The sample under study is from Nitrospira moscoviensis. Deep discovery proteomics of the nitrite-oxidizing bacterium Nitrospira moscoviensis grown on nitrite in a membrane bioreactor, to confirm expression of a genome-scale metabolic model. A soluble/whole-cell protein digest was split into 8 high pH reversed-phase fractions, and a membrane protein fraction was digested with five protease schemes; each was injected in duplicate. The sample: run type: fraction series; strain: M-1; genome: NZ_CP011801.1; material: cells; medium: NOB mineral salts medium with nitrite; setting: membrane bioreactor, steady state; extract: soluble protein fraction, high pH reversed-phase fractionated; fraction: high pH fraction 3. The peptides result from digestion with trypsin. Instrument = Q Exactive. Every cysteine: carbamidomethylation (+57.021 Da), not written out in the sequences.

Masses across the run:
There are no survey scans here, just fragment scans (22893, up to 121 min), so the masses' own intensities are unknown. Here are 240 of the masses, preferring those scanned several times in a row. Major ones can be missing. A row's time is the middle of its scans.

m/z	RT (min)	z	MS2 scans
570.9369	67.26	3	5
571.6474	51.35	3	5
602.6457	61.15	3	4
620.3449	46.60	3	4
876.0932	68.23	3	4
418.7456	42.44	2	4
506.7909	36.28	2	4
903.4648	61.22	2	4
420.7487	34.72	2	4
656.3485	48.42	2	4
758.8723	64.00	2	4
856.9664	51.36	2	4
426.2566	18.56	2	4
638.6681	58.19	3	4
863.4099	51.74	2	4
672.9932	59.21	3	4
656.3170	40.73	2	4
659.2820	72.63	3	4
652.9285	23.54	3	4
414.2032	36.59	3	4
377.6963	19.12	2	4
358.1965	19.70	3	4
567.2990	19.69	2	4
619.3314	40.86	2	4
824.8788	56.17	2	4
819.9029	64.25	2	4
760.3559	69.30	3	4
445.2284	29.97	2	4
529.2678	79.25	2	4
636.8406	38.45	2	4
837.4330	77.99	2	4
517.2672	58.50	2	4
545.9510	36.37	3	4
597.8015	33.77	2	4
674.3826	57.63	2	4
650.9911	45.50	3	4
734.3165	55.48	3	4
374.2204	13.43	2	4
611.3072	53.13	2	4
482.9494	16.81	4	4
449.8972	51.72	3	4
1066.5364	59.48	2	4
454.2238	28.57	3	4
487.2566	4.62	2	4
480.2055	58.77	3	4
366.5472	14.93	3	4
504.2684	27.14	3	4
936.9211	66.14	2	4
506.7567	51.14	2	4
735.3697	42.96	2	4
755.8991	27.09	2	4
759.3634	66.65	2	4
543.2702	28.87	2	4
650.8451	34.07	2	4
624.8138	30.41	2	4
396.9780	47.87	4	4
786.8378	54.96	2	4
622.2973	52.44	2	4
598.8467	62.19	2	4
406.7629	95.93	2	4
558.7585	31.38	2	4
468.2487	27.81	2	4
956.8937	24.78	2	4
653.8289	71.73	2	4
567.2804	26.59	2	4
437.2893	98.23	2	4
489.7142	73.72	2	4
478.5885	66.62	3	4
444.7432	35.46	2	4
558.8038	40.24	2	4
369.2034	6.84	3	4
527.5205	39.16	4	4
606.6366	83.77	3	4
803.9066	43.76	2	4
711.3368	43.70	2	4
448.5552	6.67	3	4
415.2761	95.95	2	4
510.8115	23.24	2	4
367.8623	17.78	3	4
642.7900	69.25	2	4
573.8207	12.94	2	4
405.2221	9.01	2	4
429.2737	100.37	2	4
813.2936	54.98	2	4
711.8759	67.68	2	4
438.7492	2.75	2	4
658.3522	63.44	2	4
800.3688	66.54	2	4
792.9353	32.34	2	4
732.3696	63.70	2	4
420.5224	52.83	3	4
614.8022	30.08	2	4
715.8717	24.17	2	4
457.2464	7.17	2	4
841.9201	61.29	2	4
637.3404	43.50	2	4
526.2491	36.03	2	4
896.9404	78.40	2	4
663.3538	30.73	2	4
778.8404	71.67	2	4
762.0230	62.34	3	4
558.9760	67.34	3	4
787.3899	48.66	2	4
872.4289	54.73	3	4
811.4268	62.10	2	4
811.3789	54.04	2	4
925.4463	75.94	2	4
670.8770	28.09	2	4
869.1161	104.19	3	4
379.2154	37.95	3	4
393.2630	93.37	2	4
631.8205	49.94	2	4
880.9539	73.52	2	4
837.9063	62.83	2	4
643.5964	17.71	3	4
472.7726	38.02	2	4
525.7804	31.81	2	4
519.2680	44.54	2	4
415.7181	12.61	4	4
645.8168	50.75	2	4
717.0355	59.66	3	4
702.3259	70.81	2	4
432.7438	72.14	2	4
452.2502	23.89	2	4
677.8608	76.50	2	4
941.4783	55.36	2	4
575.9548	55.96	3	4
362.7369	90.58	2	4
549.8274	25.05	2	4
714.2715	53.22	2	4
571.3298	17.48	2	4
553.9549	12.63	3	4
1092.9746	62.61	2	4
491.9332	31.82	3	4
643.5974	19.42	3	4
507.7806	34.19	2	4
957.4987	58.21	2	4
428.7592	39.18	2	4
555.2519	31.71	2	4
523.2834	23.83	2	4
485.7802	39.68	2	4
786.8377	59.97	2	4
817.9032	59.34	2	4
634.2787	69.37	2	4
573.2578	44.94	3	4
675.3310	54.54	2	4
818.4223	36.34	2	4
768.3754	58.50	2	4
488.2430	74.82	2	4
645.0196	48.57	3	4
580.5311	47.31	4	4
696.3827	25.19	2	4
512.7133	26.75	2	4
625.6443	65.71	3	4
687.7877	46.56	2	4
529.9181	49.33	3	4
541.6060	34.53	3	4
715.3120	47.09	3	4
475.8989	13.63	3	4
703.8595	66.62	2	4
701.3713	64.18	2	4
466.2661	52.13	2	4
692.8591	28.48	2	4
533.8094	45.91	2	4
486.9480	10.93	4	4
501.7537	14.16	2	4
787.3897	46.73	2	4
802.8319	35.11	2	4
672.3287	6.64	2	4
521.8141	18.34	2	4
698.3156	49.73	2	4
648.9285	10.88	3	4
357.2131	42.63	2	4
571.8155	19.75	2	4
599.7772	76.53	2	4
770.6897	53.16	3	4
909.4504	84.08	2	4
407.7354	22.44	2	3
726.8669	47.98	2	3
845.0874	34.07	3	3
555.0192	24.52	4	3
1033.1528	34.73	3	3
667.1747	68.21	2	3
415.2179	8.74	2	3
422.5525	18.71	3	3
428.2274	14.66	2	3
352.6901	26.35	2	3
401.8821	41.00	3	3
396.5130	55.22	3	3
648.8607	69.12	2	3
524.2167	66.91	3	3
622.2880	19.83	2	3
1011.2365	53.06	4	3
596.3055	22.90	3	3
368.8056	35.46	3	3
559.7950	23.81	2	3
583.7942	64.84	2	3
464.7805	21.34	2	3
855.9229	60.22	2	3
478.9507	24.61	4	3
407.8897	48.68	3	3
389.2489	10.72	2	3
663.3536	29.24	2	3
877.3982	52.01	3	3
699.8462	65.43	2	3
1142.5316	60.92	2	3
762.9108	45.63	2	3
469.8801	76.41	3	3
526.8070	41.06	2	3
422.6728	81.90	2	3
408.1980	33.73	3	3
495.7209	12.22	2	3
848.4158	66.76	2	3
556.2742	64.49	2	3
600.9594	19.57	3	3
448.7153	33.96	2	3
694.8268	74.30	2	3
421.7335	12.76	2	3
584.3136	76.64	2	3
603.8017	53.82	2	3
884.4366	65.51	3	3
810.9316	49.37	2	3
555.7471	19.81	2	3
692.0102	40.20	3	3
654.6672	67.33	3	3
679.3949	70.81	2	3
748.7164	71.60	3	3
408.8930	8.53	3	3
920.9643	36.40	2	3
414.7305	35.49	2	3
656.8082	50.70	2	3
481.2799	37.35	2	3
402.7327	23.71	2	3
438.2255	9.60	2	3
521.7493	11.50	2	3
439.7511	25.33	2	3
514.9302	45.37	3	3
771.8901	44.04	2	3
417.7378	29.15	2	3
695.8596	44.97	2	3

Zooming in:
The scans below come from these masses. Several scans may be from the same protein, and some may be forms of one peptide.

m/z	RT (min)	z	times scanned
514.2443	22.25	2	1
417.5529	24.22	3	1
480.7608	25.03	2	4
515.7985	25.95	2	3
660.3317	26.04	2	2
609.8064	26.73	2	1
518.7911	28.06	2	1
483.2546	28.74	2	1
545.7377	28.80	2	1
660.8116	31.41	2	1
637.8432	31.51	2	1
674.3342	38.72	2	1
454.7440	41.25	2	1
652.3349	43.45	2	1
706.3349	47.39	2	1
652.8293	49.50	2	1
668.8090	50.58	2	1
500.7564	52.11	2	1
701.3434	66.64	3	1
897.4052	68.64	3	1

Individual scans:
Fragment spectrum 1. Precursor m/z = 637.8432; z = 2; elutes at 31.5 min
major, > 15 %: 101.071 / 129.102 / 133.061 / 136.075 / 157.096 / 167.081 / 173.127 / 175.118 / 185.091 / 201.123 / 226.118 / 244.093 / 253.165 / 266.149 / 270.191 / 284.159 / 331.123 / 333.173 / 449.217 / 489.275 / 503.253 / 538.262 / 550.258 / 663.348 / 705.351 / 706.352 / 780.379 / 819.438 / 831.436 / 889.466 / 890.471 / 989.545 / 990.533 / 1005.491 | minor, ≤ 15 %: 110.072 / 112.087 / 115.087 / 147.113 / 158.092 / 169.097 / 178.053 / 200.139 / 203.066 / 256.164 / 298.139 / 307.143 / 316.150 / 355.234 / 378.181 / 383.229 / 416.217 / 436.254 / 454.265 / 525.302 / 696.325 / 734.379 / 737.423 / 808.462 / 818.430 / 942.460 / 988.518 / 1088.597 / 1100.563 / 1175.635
Putative peptide: LRPQLEAYER
Reliability: high
Source protein: Putative Aldo-keto reductase (NITMOv2_2276, A0A0K2GDJ8)
What each peak is:
y1 175.118
y4 538.262
y6 780.379
y8 1005.491
y8++ 503.253
b2 270.191
b6 737.423
b7 808.462
b9 1100.563
y1-NH3 158.092
y3-H2O 449.217
b2-NH3 253.165
immonium Q 101.071
immonium R-NH3 112.087
immonium Y 136.075
Apparently also in the isolation window: LSDQPALTAACK [z=2] - y1 147.113, b2 201.123, y2 307.143, b3 316.150, y3 378.181, y5 550.258, y6 663.348, y7 734.379, y8 831.436

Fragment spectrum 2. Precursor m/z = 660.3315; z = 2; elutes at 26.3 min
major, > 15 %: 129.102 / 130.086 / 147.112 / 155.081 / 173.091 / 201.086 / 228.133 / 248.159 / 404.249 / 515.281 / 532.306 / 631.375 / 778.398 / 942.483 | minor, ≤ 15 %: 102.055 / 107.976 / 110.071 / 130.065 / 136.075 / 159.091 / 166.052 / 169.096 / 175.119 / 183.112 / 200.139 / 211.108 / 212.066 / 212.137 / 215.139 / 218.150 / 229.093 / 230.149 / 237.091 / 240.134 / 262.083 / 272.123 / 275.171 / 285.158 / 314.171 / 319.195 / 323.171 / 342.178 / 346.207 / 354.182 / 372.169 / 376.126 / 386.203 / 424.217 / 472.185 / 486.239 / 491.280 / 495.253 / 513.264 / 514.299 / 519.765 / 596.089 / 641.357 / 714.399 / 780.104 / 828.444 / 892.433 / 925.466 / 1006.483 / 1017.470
Putative peptide: AELNNM[+15.9949]VQGVTK
Reliability: high
Source protein: Large ribosomal subunit protein uL6 (rplF, A0A0K2G9V7)
What each peak is:
y1 147.112
y2 248.159
y4 404.249
y5 532.306
y6 631.375
b2 201.086
b3 314.171
y1-H2O 129.102
y1-NH3 130.086
y2-H2O 230.149
y5-H2O 514.299
y5-NH3 515.281
a2 173.091
int LN-CO 200.139
int LN 228.133
int NN 229.093
int NM[+15.9949] 262.083
int LNN 342.178
int NNM[+15.9949] 376.126
int QGVT 386.203
immonium E 102.055

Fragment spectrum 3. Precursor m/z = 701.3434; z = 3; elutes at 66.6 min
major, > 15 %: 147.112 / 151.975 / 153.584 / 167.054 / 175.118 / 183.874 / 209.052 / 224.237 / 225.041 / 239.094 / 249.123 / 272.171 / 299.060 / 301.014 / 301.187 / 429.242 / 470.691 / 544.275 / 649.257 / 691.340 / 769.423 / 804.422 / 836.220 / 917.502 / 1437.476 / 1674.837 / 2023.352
Putative peptide: EFKDAHDDVQLIFDGAGPK
Reliability: fairly high
Source protein: DsrE family protein (NITMOv2_4227, A0A0K2GI45)
What each peak is:
y1 147.112
y3 301.187
y5 429.242
y6 544.275
y7 691.340
y8 804.422
y9 917.502
b8-H2O++ 470.691
a2 249.123

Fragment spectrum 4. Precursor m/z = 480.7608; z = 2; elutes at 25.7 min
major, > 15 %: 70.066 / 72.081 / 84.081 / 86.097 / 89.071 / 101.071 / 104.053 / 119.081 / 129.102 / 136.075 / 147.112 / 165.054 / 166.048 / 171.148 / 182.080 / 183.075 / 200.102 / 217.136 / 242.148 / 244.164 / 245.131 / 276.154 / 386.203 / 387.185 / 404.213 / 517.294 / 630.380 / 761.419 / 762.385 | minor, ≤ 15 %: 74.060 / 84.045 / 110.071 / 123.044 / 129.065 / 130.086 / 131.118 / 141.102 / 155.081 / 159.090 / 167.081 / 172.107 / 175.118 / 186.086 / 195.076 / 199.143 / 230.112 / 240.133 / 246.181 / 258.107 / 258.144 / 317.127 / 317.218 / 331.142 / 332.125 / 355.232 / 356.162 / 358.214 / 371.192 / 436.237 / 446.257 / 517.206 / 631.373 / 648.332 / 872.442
Putative peptide: VVNAMEAVK
Reliability: fairly high
Source protein: DsrE family protein (NITMOv2_4227, A0A0K2GI45)
What each peak is:
y1 147.112
y2 246.181
y3 317.218
y4 446.257
y6 648.332
y7 762.385
b2 199.143
y1-H2O 129.102
y1-NH3 130.086
a2 171.148
int NAM 317.127
int AME 332.125
immonium V 72.081
immonium E-H2O 84.045
immonium K-NH3 84.081
immonium M 104.053
Apparently also in the isolation window: AQMLLQEK [z=2] - b2 200.102, y2 276.154, b3 331.142, y3 404.213, y4 517.294, y5 630.380, y6 761.419

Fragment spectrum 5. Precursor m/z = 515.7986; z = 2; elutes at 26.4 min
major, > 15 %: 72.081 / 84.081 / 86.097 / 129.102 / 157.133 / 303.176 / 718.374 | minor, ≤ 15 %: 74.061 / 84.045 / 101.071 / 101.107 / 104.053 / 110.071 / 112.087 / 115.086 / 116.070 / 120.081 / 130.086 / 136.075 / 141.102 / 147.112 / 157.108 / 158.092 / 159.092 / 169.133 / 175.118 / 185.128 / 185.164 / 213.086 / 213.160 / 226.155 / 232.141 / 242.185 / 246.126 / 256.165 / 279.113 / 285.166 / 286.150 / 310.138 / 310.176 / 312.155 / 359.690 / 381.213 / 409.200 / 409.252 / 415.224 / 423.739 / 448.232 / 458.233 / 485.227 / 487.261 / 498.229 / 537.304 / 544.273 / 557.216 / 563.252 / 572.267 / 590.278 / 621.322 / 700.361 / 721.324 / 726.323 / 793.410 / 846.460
Putative peptide: AIKPPDVYK
Reliability: high
Source protein: Large ribosomal subunit protein uL6 (rplF, A0A0K2G9V7)
What each peak is:
y1 147.112
y2 310.176
y5 621.322
y6 718.374
y6++ 359.690
y7 846.460
y7++ 423.739
b2 185.128
y1-H2O 129.102
y1-NH3 130.086
y6-H2O 700.361
y7-NH3++ 415.224
a2 157.133
int PPD 310.138
int PDV 312.155
int PPDVY 572.267
immonium V 72.081
immonium K-NH3 84.081
immonium L/I 86.097
immonium K 101.107
immonium Y 136.075

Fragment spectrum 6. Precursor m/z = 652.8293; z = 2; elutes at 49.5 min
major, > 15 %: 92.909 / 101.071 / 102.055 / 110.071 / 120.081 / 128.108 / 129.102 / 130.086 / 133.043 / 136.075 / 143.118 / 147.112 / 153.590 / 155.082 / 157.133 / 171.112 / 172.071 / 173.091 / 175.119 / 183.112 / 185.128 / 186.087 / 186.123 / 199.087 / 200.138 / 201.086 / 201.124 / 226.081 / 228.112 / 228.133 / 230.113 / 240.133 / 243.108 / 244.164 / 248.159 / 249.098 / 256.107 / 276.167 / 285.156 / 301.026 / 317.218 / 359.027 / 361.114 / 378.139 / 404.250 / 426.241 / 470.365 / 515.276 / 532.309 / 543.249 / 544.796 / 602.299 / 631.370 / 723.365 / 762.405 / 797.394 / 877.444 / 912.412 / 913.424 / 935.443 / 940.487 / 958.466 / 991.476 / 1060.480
Against scan 2, this peptide measures about 15.00 Da lighter. The peaks in common include scan 2's b2, y1, y2, y4, y5 and y6.
Putative peptide: AELNN[+0.9840]MVQGVTK
Reliability: high
Source protein: Large ribosomal subunit protein uL6 (rplF, A0A0K2G9V7)
What each peak is:
y1 147.112
y2 248.159
y4 404.250
y5 532.309
y6 631.370
y7 762.405
y8 877.444
y9 991.476
b2 201.086
b5 543.249
y1-H2O 129.102
y1-NH3 130.086
y5-NH3 515.276
a2 173.091
int VQG 285.156
int NN[+0.9840]M 361.114
immonium Q 101.071
immonium E 102.055

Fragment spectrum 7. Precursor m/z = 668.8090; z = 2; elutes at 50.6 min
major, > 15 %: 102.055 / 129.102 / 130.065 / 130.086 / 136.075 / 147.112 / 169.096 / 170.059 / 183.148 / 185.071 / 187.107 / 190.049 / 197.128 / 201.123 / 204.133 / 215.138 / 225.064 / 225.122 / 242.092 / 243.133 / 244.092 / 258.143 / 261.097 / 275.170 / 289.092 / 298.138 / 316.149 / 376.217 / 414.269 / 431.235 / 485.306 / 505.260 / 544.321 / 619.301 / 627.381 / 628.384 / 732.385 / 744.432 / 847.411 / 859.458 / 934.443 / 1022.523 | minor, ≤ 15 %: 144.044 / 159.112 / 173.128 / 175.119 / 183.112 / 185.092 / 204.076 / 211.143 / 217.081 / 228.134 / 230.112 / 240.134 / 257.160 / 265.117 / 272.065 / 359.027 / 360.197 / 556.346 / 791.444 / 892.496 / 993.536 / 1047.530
Putative peptide: unknown

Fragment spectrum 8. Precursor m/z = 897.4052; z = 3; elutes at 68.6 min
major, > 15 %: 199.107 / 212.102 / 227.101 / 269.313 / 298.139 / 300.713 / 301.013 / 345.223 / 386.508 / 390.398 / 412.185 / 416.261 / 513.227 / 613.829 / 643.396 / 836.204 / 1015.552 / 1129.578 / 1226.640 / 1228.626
Putative peptide: YCDQDGNVTPEANPNGSLDNIAGIR
Reliability: fairly high
Source protein: Phosphoribosylformylglycinamidine synthase subunit PurQ (purQ, A0A0K2G9V6)
What each peak is:
y3 345.223
y4 416.261
y6 643.396
y10 1015.552
y11 1129.578
y12 1226.640
y12++ 613.829
int TP 199.107
int NP 212.102
int PE 227.101
int PEA 298.139
int PEAN 412.185

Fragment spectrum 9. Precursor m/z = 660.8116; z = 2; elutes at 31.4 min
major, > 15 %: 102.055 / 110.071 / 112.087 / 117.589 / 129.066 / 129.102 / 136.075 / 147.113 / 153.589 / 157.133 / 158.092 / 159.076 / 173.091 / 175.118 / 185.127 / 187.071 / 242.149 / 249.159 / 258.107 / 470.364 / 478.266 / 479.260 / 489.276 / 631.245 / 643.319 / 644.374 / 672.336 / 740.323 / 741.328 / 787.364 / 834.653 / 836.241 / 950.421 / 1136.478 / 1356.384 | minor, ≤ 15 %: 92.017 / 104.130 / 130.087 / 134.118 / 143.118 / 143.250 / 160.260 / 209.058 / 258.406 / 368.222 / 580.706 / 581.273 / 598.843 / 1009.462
Putative peptide: LAGEYDGHPSFK
Reliability: high
Source protein: DsrE family protein (NITMOv2_4227, A0A0K2GI45)
What each peak is:
y1 147.113
y4 478.266
y6 672.336
y7 787.364
y8 950.421
y10 1136.478
b2 185.127
b3 242.149
y1-H2O 129.102
y1-NH3 130.087
a2 157.133
int AGE 258.107
immonium E 102.055
immonium H 110.071
immonium Y 136.075

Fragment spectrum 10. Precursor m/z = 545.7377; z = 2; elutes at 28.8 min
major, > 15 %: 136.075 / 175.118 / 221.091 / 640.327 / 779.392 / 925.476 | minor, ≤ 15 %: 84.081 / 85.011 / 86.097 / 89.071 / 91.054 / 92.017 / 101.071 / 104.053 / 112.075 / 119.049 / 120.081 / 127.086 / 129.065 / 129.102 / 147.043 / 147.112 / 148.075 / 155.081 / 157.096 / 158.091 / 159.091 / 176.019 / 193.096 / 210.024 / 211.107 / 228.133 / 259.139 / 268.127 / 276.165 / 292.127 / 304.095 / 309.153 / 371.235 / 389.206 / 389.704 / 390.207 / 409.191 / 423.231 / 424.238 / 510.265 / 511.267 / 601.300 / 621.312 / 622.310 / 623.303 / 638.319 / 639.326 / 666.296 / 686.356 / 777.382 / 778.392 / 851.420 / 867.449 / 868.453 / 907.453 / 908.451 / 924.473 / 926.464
Putative peptide: MGDWPNQSR
Reliability: fairly high
Source protein: Putative Aldo-keto reductase (NITMOv2_2276, A0A0K2GDJ8)
What each peak is:
y1 175.118
y3 390.207
y5 601.300
b3 304.095
y1-NH3 158.091
immonium Q 101.071
immonium M 104.053
immonium W 159.091

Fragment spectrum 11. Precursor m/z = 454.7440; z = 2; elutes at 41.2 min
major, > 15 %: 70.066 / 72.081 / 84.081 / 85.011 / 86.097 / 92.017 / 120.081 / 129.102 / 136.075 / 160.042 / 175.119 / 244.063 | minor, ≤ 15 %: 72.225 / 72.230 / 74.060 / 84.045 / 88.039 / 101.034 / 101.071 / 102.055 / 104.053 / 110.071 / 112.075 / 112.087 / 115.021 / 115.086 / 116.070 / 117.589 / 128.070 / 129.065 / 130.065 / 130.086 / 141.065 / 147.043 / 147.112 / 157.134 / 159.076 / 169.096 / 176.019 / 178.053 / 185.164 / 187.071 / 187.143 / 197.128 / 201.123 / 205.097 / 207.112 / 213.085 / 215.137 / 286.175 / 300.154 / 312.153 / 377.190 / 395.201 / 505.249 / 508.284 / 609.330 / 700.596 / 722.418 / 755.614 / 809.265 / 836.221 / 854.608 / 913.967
Putative peptide: ADLTLGYR
Reliability: high
Source protein: Cobyrinate a,c-diamide synthase (cbiA, A0A0K2GBA6)
What each peak is:
y1 175.119
y3 395.201
y4 508.284
y5 609.330
y6 722.418
b2 187.071
b3 300.154
y3-H2O 377.190
a2 159.076
immonium T 74.060
immonium L/I 86.097
immonium D 88.039
immonium R-NH3 112.087
immonium Y 136.075

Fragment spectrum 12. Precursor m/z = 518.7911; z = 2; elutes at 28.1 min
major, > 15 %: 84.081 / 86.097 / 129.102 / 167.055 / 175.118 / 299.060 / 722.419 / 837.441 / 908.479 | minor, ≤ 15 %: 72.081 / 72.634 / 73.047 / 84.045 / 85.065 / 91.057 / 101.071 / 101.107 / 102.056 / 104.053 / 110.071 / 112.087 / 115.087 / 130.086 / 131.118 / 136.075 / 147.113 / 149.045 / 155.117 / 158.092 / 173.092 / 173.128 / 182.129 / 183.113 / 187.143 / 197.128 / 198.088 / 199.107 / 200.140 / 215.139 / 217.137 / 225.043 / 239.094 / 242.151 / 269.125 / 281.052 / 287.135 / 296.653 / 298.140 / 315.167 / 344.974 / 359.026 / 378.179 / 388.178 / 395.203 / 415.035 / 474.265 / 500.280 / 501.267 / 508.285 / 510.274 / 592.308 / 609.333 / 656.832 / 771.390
Relative to scan 11, this peptide measures about 128.09 Da heavier. Recurring here: scan 11's y1, y3, y4, y5 and y6. Shifted by that mass: scan 11's b2 to 315.167 (b3 here).
Putative peptide: KADLTLGYR
Reliability: high
Source protein: Cobyrinate a,c-diamide synthase (cbiA, A0A0K2GBA6)
What each peak is:
y1 175.118
y3 395.203
y4 508.285
y5 609.333
y6 722.419
y7 837.441
y8 908.479
b2 200.140
b3 315.167
y1-NH3 158.092
y3-NH3 378.179
y5-NH3 592.308
y5-NH3++ 296.653
b2-H2O 182.129
b2-NH3 183.113
b3-NH3 298.140
a1 101.107
prec-NH3++ 510.274
immonium K-NH3 84.081
immonium L/I 86.097
immonium R-NH3 112.087
immonium Y 136.075

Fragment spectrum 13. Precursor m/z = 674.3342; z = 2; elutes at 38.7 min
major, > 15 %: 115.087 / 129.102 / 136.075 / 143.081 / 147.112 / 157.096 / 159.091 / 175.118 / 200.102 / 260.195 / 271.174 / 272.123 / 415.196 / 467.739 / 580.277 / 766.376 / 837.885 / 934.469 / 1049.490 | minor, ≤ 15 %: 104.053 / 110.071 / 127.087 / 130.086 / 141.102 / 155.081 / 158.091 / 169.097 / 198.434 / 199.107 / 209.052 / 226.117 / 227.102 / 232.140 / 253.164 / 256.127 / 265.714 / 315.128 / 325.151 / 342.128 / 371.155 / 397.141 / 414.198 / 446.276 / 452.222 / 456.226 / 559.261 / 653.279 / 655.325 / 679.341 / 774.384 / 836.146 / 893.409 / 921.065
Putative peptide: AAGVDPASVQGYGR
Reliability: high
Source protein: Putative Transcriptional regulator ModE (NITMOv2_1525, A0A0K2GAI8)
What each peak is:
y1 175.118
y2 232.140
y4 452.222
y5 580.277
y6 679.341
y7 766.376
y9 934.469
y9++ 467.739
y10 1049.490
b2 143.081
b3 200.102
b5 414.198
y1-NH3 158.091
a2 115.087
int GV-CO 129.102
int PA-CO 141.102
int GV 157.096
int PA 169.097
int PAS 256.127
int GVD 272.123
int DPAS 371.155
immonium Y 136.075

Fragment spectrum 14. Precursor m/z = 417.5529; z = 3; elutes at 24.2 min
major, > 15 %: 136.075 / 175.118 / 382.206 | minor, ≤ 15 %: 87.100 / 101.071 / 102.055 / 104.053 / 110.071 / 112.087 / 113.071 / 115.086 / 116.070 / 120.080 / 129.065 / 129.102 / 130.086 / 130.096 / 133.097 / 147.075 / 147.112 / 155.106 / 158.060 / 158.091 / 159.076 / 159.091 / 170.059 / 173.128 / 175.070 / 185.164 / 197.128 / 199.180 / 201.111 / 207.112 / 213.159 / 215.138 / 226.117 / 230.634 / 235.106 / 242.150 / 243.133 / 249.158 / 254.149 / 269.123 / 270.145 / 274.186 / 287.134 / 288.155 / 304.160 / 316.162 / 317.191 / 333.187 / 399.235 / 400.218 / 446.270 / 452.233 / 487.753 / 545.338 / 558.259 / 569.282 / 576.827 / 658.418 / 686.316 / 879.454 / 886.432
Putative peptide: LYASLQDRER
Reliability: high
Source protein: Glycine--tRNA ligase beta subunit (glyS, A0A0K2GG37)
What each peak is:
y1 175.118
y2 304.160
y3++ 230.634
y7++ 452.233
y8++ 487.753
y9++ 569.282
y1-NH3 158.091
y2-NH3 287.134
y4-NH3 558.259
y5-NH3 686.316
y7-NH3 886.432
a2 249.158
int AS 159.076
int YA-CO 207.112
int YA 235.106
int LQ 242.150
int ASLQ 400.218
immonium Q 101.071
immonium E 102.055
immonium R-NH3 112.087
immonium Y 136.075
Apparently also in the isolation window: SSLVLGTR [z=2] - b2 175.070, b3 288.155, y3 333.187, y4 446.270, y5 545.338, y6 658.418

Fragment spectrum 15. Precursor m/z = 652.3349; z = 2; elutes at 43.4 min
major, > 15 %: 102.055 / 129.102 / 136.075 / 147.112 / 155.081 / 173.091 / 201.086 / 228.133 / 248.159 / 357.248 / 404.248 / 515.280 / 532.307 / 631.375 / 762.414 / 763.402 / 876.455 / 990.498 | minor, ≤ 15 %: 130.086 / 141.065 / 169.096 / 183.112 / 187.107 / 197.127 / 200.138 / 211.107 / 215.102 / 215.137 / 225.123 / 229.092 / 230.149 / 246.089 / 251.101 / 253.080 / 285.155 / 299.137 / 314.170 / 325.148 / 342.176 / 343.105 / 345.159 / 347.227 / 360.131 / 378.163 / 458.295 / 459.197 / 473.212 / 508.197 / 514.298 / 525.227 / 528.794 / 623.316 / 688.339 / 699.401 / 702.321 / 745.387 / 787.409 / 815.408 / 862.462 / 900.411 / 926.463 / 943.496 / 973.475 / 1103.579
Relative to scan 6, this peptide measures about 0.99 Da lighter. Recurring here: that scan's b2, y1, y2, y4, y5, y6 and y7. Moved by the same mass: scan 6's y8 to 876.455, y9 to 990.498.
Putative peptide: AELNNMVQGVTK
Reliability: high
Source protein: Large ribosomal subunit protein uL6 (rplF, A0A0K2G9V7)
What each peak is:
y1 147.112
y2 248.159
y3 347.227
y4 404.248
y5 532.307
y6 631.375
y7 762.414
y8 876.455
y9 990.498
y10 1103.579
b2 201.086
b3 314.170
y1-H2O 129.102
y1-NH3 130.086
y2-H2O 230.149
y5-H2O 514.298
y5-NH3 515.280
y7-NH3 745.387
y9-NH3 973.475
b5-NH3 525.227
a2 173.091
int LN-CO 200.138
int LN 228.133
int NN 229.092
int NM 246.089
int VQG 285.155
int LNN 342.176
int NMV 345.159
int NNM 360.131
int NNMV 459.197
int LNNM 473.212
immonium E 102.055

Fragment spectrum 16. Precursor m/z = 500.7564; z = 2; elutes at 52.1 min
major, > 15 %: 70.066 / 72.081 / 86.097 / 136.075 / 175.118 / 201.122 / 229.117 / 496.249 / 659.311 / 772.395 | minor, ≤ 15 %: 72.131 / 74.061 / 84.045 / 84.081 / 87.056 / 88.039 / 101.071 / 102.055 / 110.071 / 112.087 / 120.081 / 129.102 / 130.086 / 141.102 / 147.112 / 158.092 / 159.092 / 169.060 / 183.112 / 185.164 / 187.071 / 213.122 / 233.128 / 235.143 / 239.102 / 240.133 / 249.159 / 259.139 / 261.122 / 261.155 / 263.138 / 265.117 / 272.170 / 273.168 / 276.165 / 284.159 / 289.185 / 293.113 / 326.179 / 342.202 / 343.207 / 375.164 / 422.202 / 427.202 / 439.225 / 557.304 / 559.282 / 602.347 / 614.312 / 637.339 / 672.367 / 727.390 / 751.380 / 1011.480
Putative peptide: DLLYGYTR
Reliability: high
Source protein: CBS domain-containing protein (NITMOv2_3858, A0A0K2GH08)
What each peak is:
y1 175.118
y2 276.165
y3 439.225
y4 496.249
y5 659.311
y6 772.395
b2 229.117
b3 342.202
y1-NH3 158.092
y2-NH3 259.139
y3-NH3 422.202
a1 88.039
a2 201.122
int YT 265.117
immonium T 74.061
immonium L/I 86.097
immonium R-NH3 112.087
immonium Y 136.075
Apparently also in the isolation window: KADELGLVLSEPAR [z=3] - y3 343.207, y5 559.282, b6 614.312, y6 672.367, b7 727.390

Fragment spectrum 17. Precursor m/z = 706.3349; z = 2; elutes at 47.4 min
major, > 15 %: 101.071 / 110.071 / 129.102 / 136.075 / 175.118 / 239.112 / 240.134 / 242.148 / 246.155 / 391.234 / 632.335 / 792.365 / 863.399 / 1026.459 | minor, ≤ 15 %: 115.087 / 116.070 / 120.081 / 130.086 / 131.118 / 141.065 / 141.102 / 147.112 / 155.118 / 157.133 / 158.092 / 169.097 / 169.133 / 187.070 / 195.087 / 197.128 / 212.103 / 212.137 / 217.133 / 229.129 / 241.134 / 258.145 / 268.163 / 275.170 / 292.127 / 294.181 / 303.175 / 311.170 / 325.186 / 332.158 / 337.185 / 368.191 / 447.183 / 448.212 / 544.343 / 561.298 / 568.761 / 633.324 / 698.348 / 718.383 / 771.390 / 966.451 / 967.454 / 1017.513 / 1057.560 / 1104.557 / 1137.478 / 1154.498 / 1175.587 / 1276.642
Putative peptide: GSLQYACAISDAR
Reliability: high
Source protein: Cobyrinate a,c-diamide synthase (cbiA, A0A0K2GBA6)
What each peak is:
y1 175.118
y2 246.155
y4 448.212
y5 561.298
y6 632.335
y7 792.365
y8 863.399
y9 1026.459
b3 258.145
y1-NH3 158.092
y2-NH3 229.129
y10-H2O++ 568.761
b3-H2O 240.134
b4-H2O 368.191
int DA 187.070
int LQ 242.148
int QY 292.127
immonium Q 101.071
immonium Y 136.075

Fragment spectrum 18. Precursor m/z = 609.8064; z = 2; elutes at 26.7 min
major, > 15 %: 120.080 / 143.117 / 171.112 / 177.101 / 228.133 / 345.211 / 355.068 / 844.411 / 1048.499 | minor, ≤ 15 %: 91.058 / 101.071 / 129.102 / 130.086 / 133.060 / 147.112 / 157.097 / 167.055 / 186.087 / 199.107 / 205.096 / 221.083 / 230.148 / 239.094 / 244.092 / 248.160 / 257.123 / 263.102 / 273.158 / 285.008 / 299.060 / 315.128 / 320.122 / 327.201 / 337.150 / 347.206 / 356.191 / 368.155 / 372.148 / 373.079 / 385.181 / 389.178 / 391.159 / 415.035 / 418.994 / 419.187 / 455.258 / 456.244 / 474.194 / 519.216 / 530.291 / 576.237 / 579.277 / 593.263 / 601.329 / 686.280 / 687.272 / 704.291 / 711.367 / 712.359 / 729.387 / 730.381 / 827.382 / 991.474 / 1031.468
Putative peptide: AVGFDQAGQPTK
Reliability: high
Source protein: Glycine--tRNA ligase beta subunit (glyS, A0A0K2GG37)
What each peak is:
y1 147.112
y2 248.160
y3 345.211
y5 530.291
y6 601.329
y7 729.387
y8 844.411
y9 991.474
y10 1048.499
b2 171.112
b3 228.133
y1-H2O 129.102
y1-NH3 130.086
y2-H2O 230.148
y3-H2O 327.201
y4-H2O 455.258
y4-NH3 456.244
y7-NH3 712.359
y7-H2O++ 356.191
y8-NH3 827.382
y10-NH3 1031.468
a2 143.117
int VG 157.097
int GF-CO 177.101
int GQ 186.087
int PT 199.107
int GF 205.096
int DQ 244.092
int QAG 257.123
int FD 263.102
int DQA 315.128
int GFD 320.122
int DQAG 372.148
int QAGQ 385.181
int FDQ 391.159
immonium Q 101.071
immonium F 120.080

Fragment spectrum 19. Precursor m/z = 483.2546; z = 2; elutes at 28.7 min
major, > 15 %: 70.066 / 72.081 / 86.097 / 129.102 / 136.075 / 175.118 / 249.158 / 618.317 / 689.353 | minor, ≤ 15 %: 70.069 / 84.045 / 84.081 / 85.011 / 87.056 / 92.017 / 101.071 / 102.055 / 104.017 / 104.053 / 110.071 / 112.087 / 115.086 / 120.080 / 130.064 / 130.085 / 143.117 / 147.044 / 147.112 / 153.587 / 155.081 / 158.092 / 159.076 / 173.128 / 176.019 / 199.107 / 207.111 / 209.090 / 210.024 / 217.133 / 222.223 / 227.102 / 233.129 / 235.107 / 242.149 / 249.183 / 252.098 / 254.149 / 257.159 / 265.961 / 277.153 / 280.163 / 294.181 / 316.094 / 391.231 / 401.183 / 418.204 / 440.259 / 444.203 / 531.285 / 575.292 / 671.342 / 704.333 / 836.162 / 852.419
Putative peptide: LYASLQDR
Reliability: high
Source protein: Glycine--tRNA ligase beta subunit (glyS, A0A0K2GG37)
What each peak is:
y1 175.118
y3 418.204
y4 531.285
y5 618.317
y6 689.353
y7 852.419
b2 277.153
y1-NH3 158.092
y6-H2O 671.342
a2 249.158
int AS 159.076
int YA-CO 207.111
int YA 235.107
int LQ 242.149
immonium Q-NH3 84.045
immonium L/I 86.097
immonium Q 101.071
immonium R-NH3 112.087
immonium Y 136.075

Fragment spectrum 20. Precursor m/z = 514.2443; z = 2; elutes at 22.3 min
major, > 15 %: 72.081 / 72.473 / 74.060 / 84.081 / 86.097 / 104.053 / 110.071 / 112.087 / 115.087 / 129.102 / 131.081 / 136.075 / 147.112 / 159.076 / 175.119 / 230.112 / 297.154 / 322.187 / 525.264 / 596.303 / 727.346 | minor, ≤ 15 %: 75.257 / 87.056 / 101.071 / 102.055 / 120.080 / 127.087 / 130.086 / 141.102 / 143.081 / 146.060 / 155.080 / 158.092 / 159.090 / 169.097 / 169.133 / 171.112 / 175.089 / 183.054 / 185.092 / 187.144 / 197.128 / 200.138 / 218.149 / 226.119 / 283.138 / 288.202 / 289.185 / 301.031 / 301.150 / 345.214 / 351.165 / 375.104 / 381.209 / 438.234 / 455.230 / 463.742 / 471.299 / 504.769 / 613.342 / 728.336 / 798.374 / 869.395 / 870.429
Putative peptide: SAAAMASGYAK
Reliability: high
Source protein: Cobyrinate a,c-diamide synthase (cbiA, A0A0K2GBA6)
What each peak is:
y1 147.112
y2 218.149
y3 381.209
y4 438.234
y5 525.264
y6 596.303
y7 727.346
y8 798.374
b2 159.076
b3 230.112
b4 301.150
y1-H2O 129.102
y1-NH3 130.086
y2-H2O 200.138
b4-H2O 283.138
a2 131.081
immonium K-NH3 84.081
immonium M 104.053
immonium Y 136.075

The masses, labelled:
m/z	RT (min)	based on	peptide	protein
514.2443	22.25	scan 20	SAAAMASGYAK	cbiA
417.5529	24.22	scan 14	LYASLQDRER	glyS
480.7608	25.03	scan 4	VVNAMEAVK	DsrE family protein (A0A0K2GI45)
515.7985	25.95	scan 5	AIKPPDVYK	rplF
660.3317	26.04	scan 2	AELNNM[+15.9949]VQGVTK	rplF
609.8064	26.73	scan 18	AVGFDQAGQPTK	glyS
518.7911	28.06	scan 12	KADLTLGYR	cbiA
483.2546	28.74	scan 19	LYASLQDR	glyS
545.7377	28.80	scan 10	MGDWPNQSR	Putative Aldo-keto reductase (A0A0K2GDJ8)
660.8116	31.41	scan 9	LAGEYDGHPSFK	DsrE family protein (A0A0K2GI45)
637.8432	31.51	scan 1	LRPQLEAYER	Putative Aldo-keto reductase (A0A0K2GDJ8)
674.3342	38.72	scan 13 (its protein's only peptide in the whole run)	AAGVDPASVQGYGR	Putative Transcriptional regulator ModE (A0A0K2GAI8) (rests on one peptide)
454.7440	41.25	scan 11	ADLTLGYR	cbiA
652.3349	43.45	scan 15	AELNNMVQGVTK	rplF
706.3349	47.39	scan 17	GSLQYACAISDAR	cbiA
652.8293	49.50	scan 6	AELNN[+0.9840]MVQGVTK	rplF
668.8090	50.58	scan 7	no label	-
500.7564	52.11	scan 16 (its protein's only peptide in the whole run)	DLLYGYTR	CBS domain-containing protein (A0A0K2GH08) (rests on one peptide)
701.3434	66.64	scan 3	EFKDAHDDVQLIFDGAGPK	DsrE family protein (A0A0K2GI45)
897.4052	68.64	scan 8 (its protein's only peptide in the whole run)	YCDQDGNVTPEANPNGSLDNIAGIR	purQ (rests on one peptide)

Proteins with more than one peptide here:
- Scans 1 and 10: 2 peptides of Putative Aldo-keto reductase (NITMOv2_2276, A0A0K2GDJ8). These scans cover residues 79-87 and 231-240 of its 312 residues.
- Scans 2, 5, 6 and 15: 2 peptides of Large ribosomal subunit protein uL6 (rplF, A0A0K2G9V7). These scans cover residues 70-81 and 150-158 of its 178 residues.
- Scans 3, 4 and 9: 3 peptides of DsrE family protein (NITMOv2_4227, A0A0K2GI45). These scans cover residues 21-48 and 95-106 of its 118 residues.
- Scans 11, 12, 17 and 20: 4 peptides of Cobyrinate a,c-diamide synthase (cbiA, A0A0K2GBA6). These scans cover residues 129-139, 366-374 and 405-417 of its 468 residues.
- Scans 14, 18 and 19: 3 peptides of Glycine--tRNA ligase beta subunit (glyS, A0A0K2GG37). These scans cover residues 108-119 and 658-667 of its 736 residues.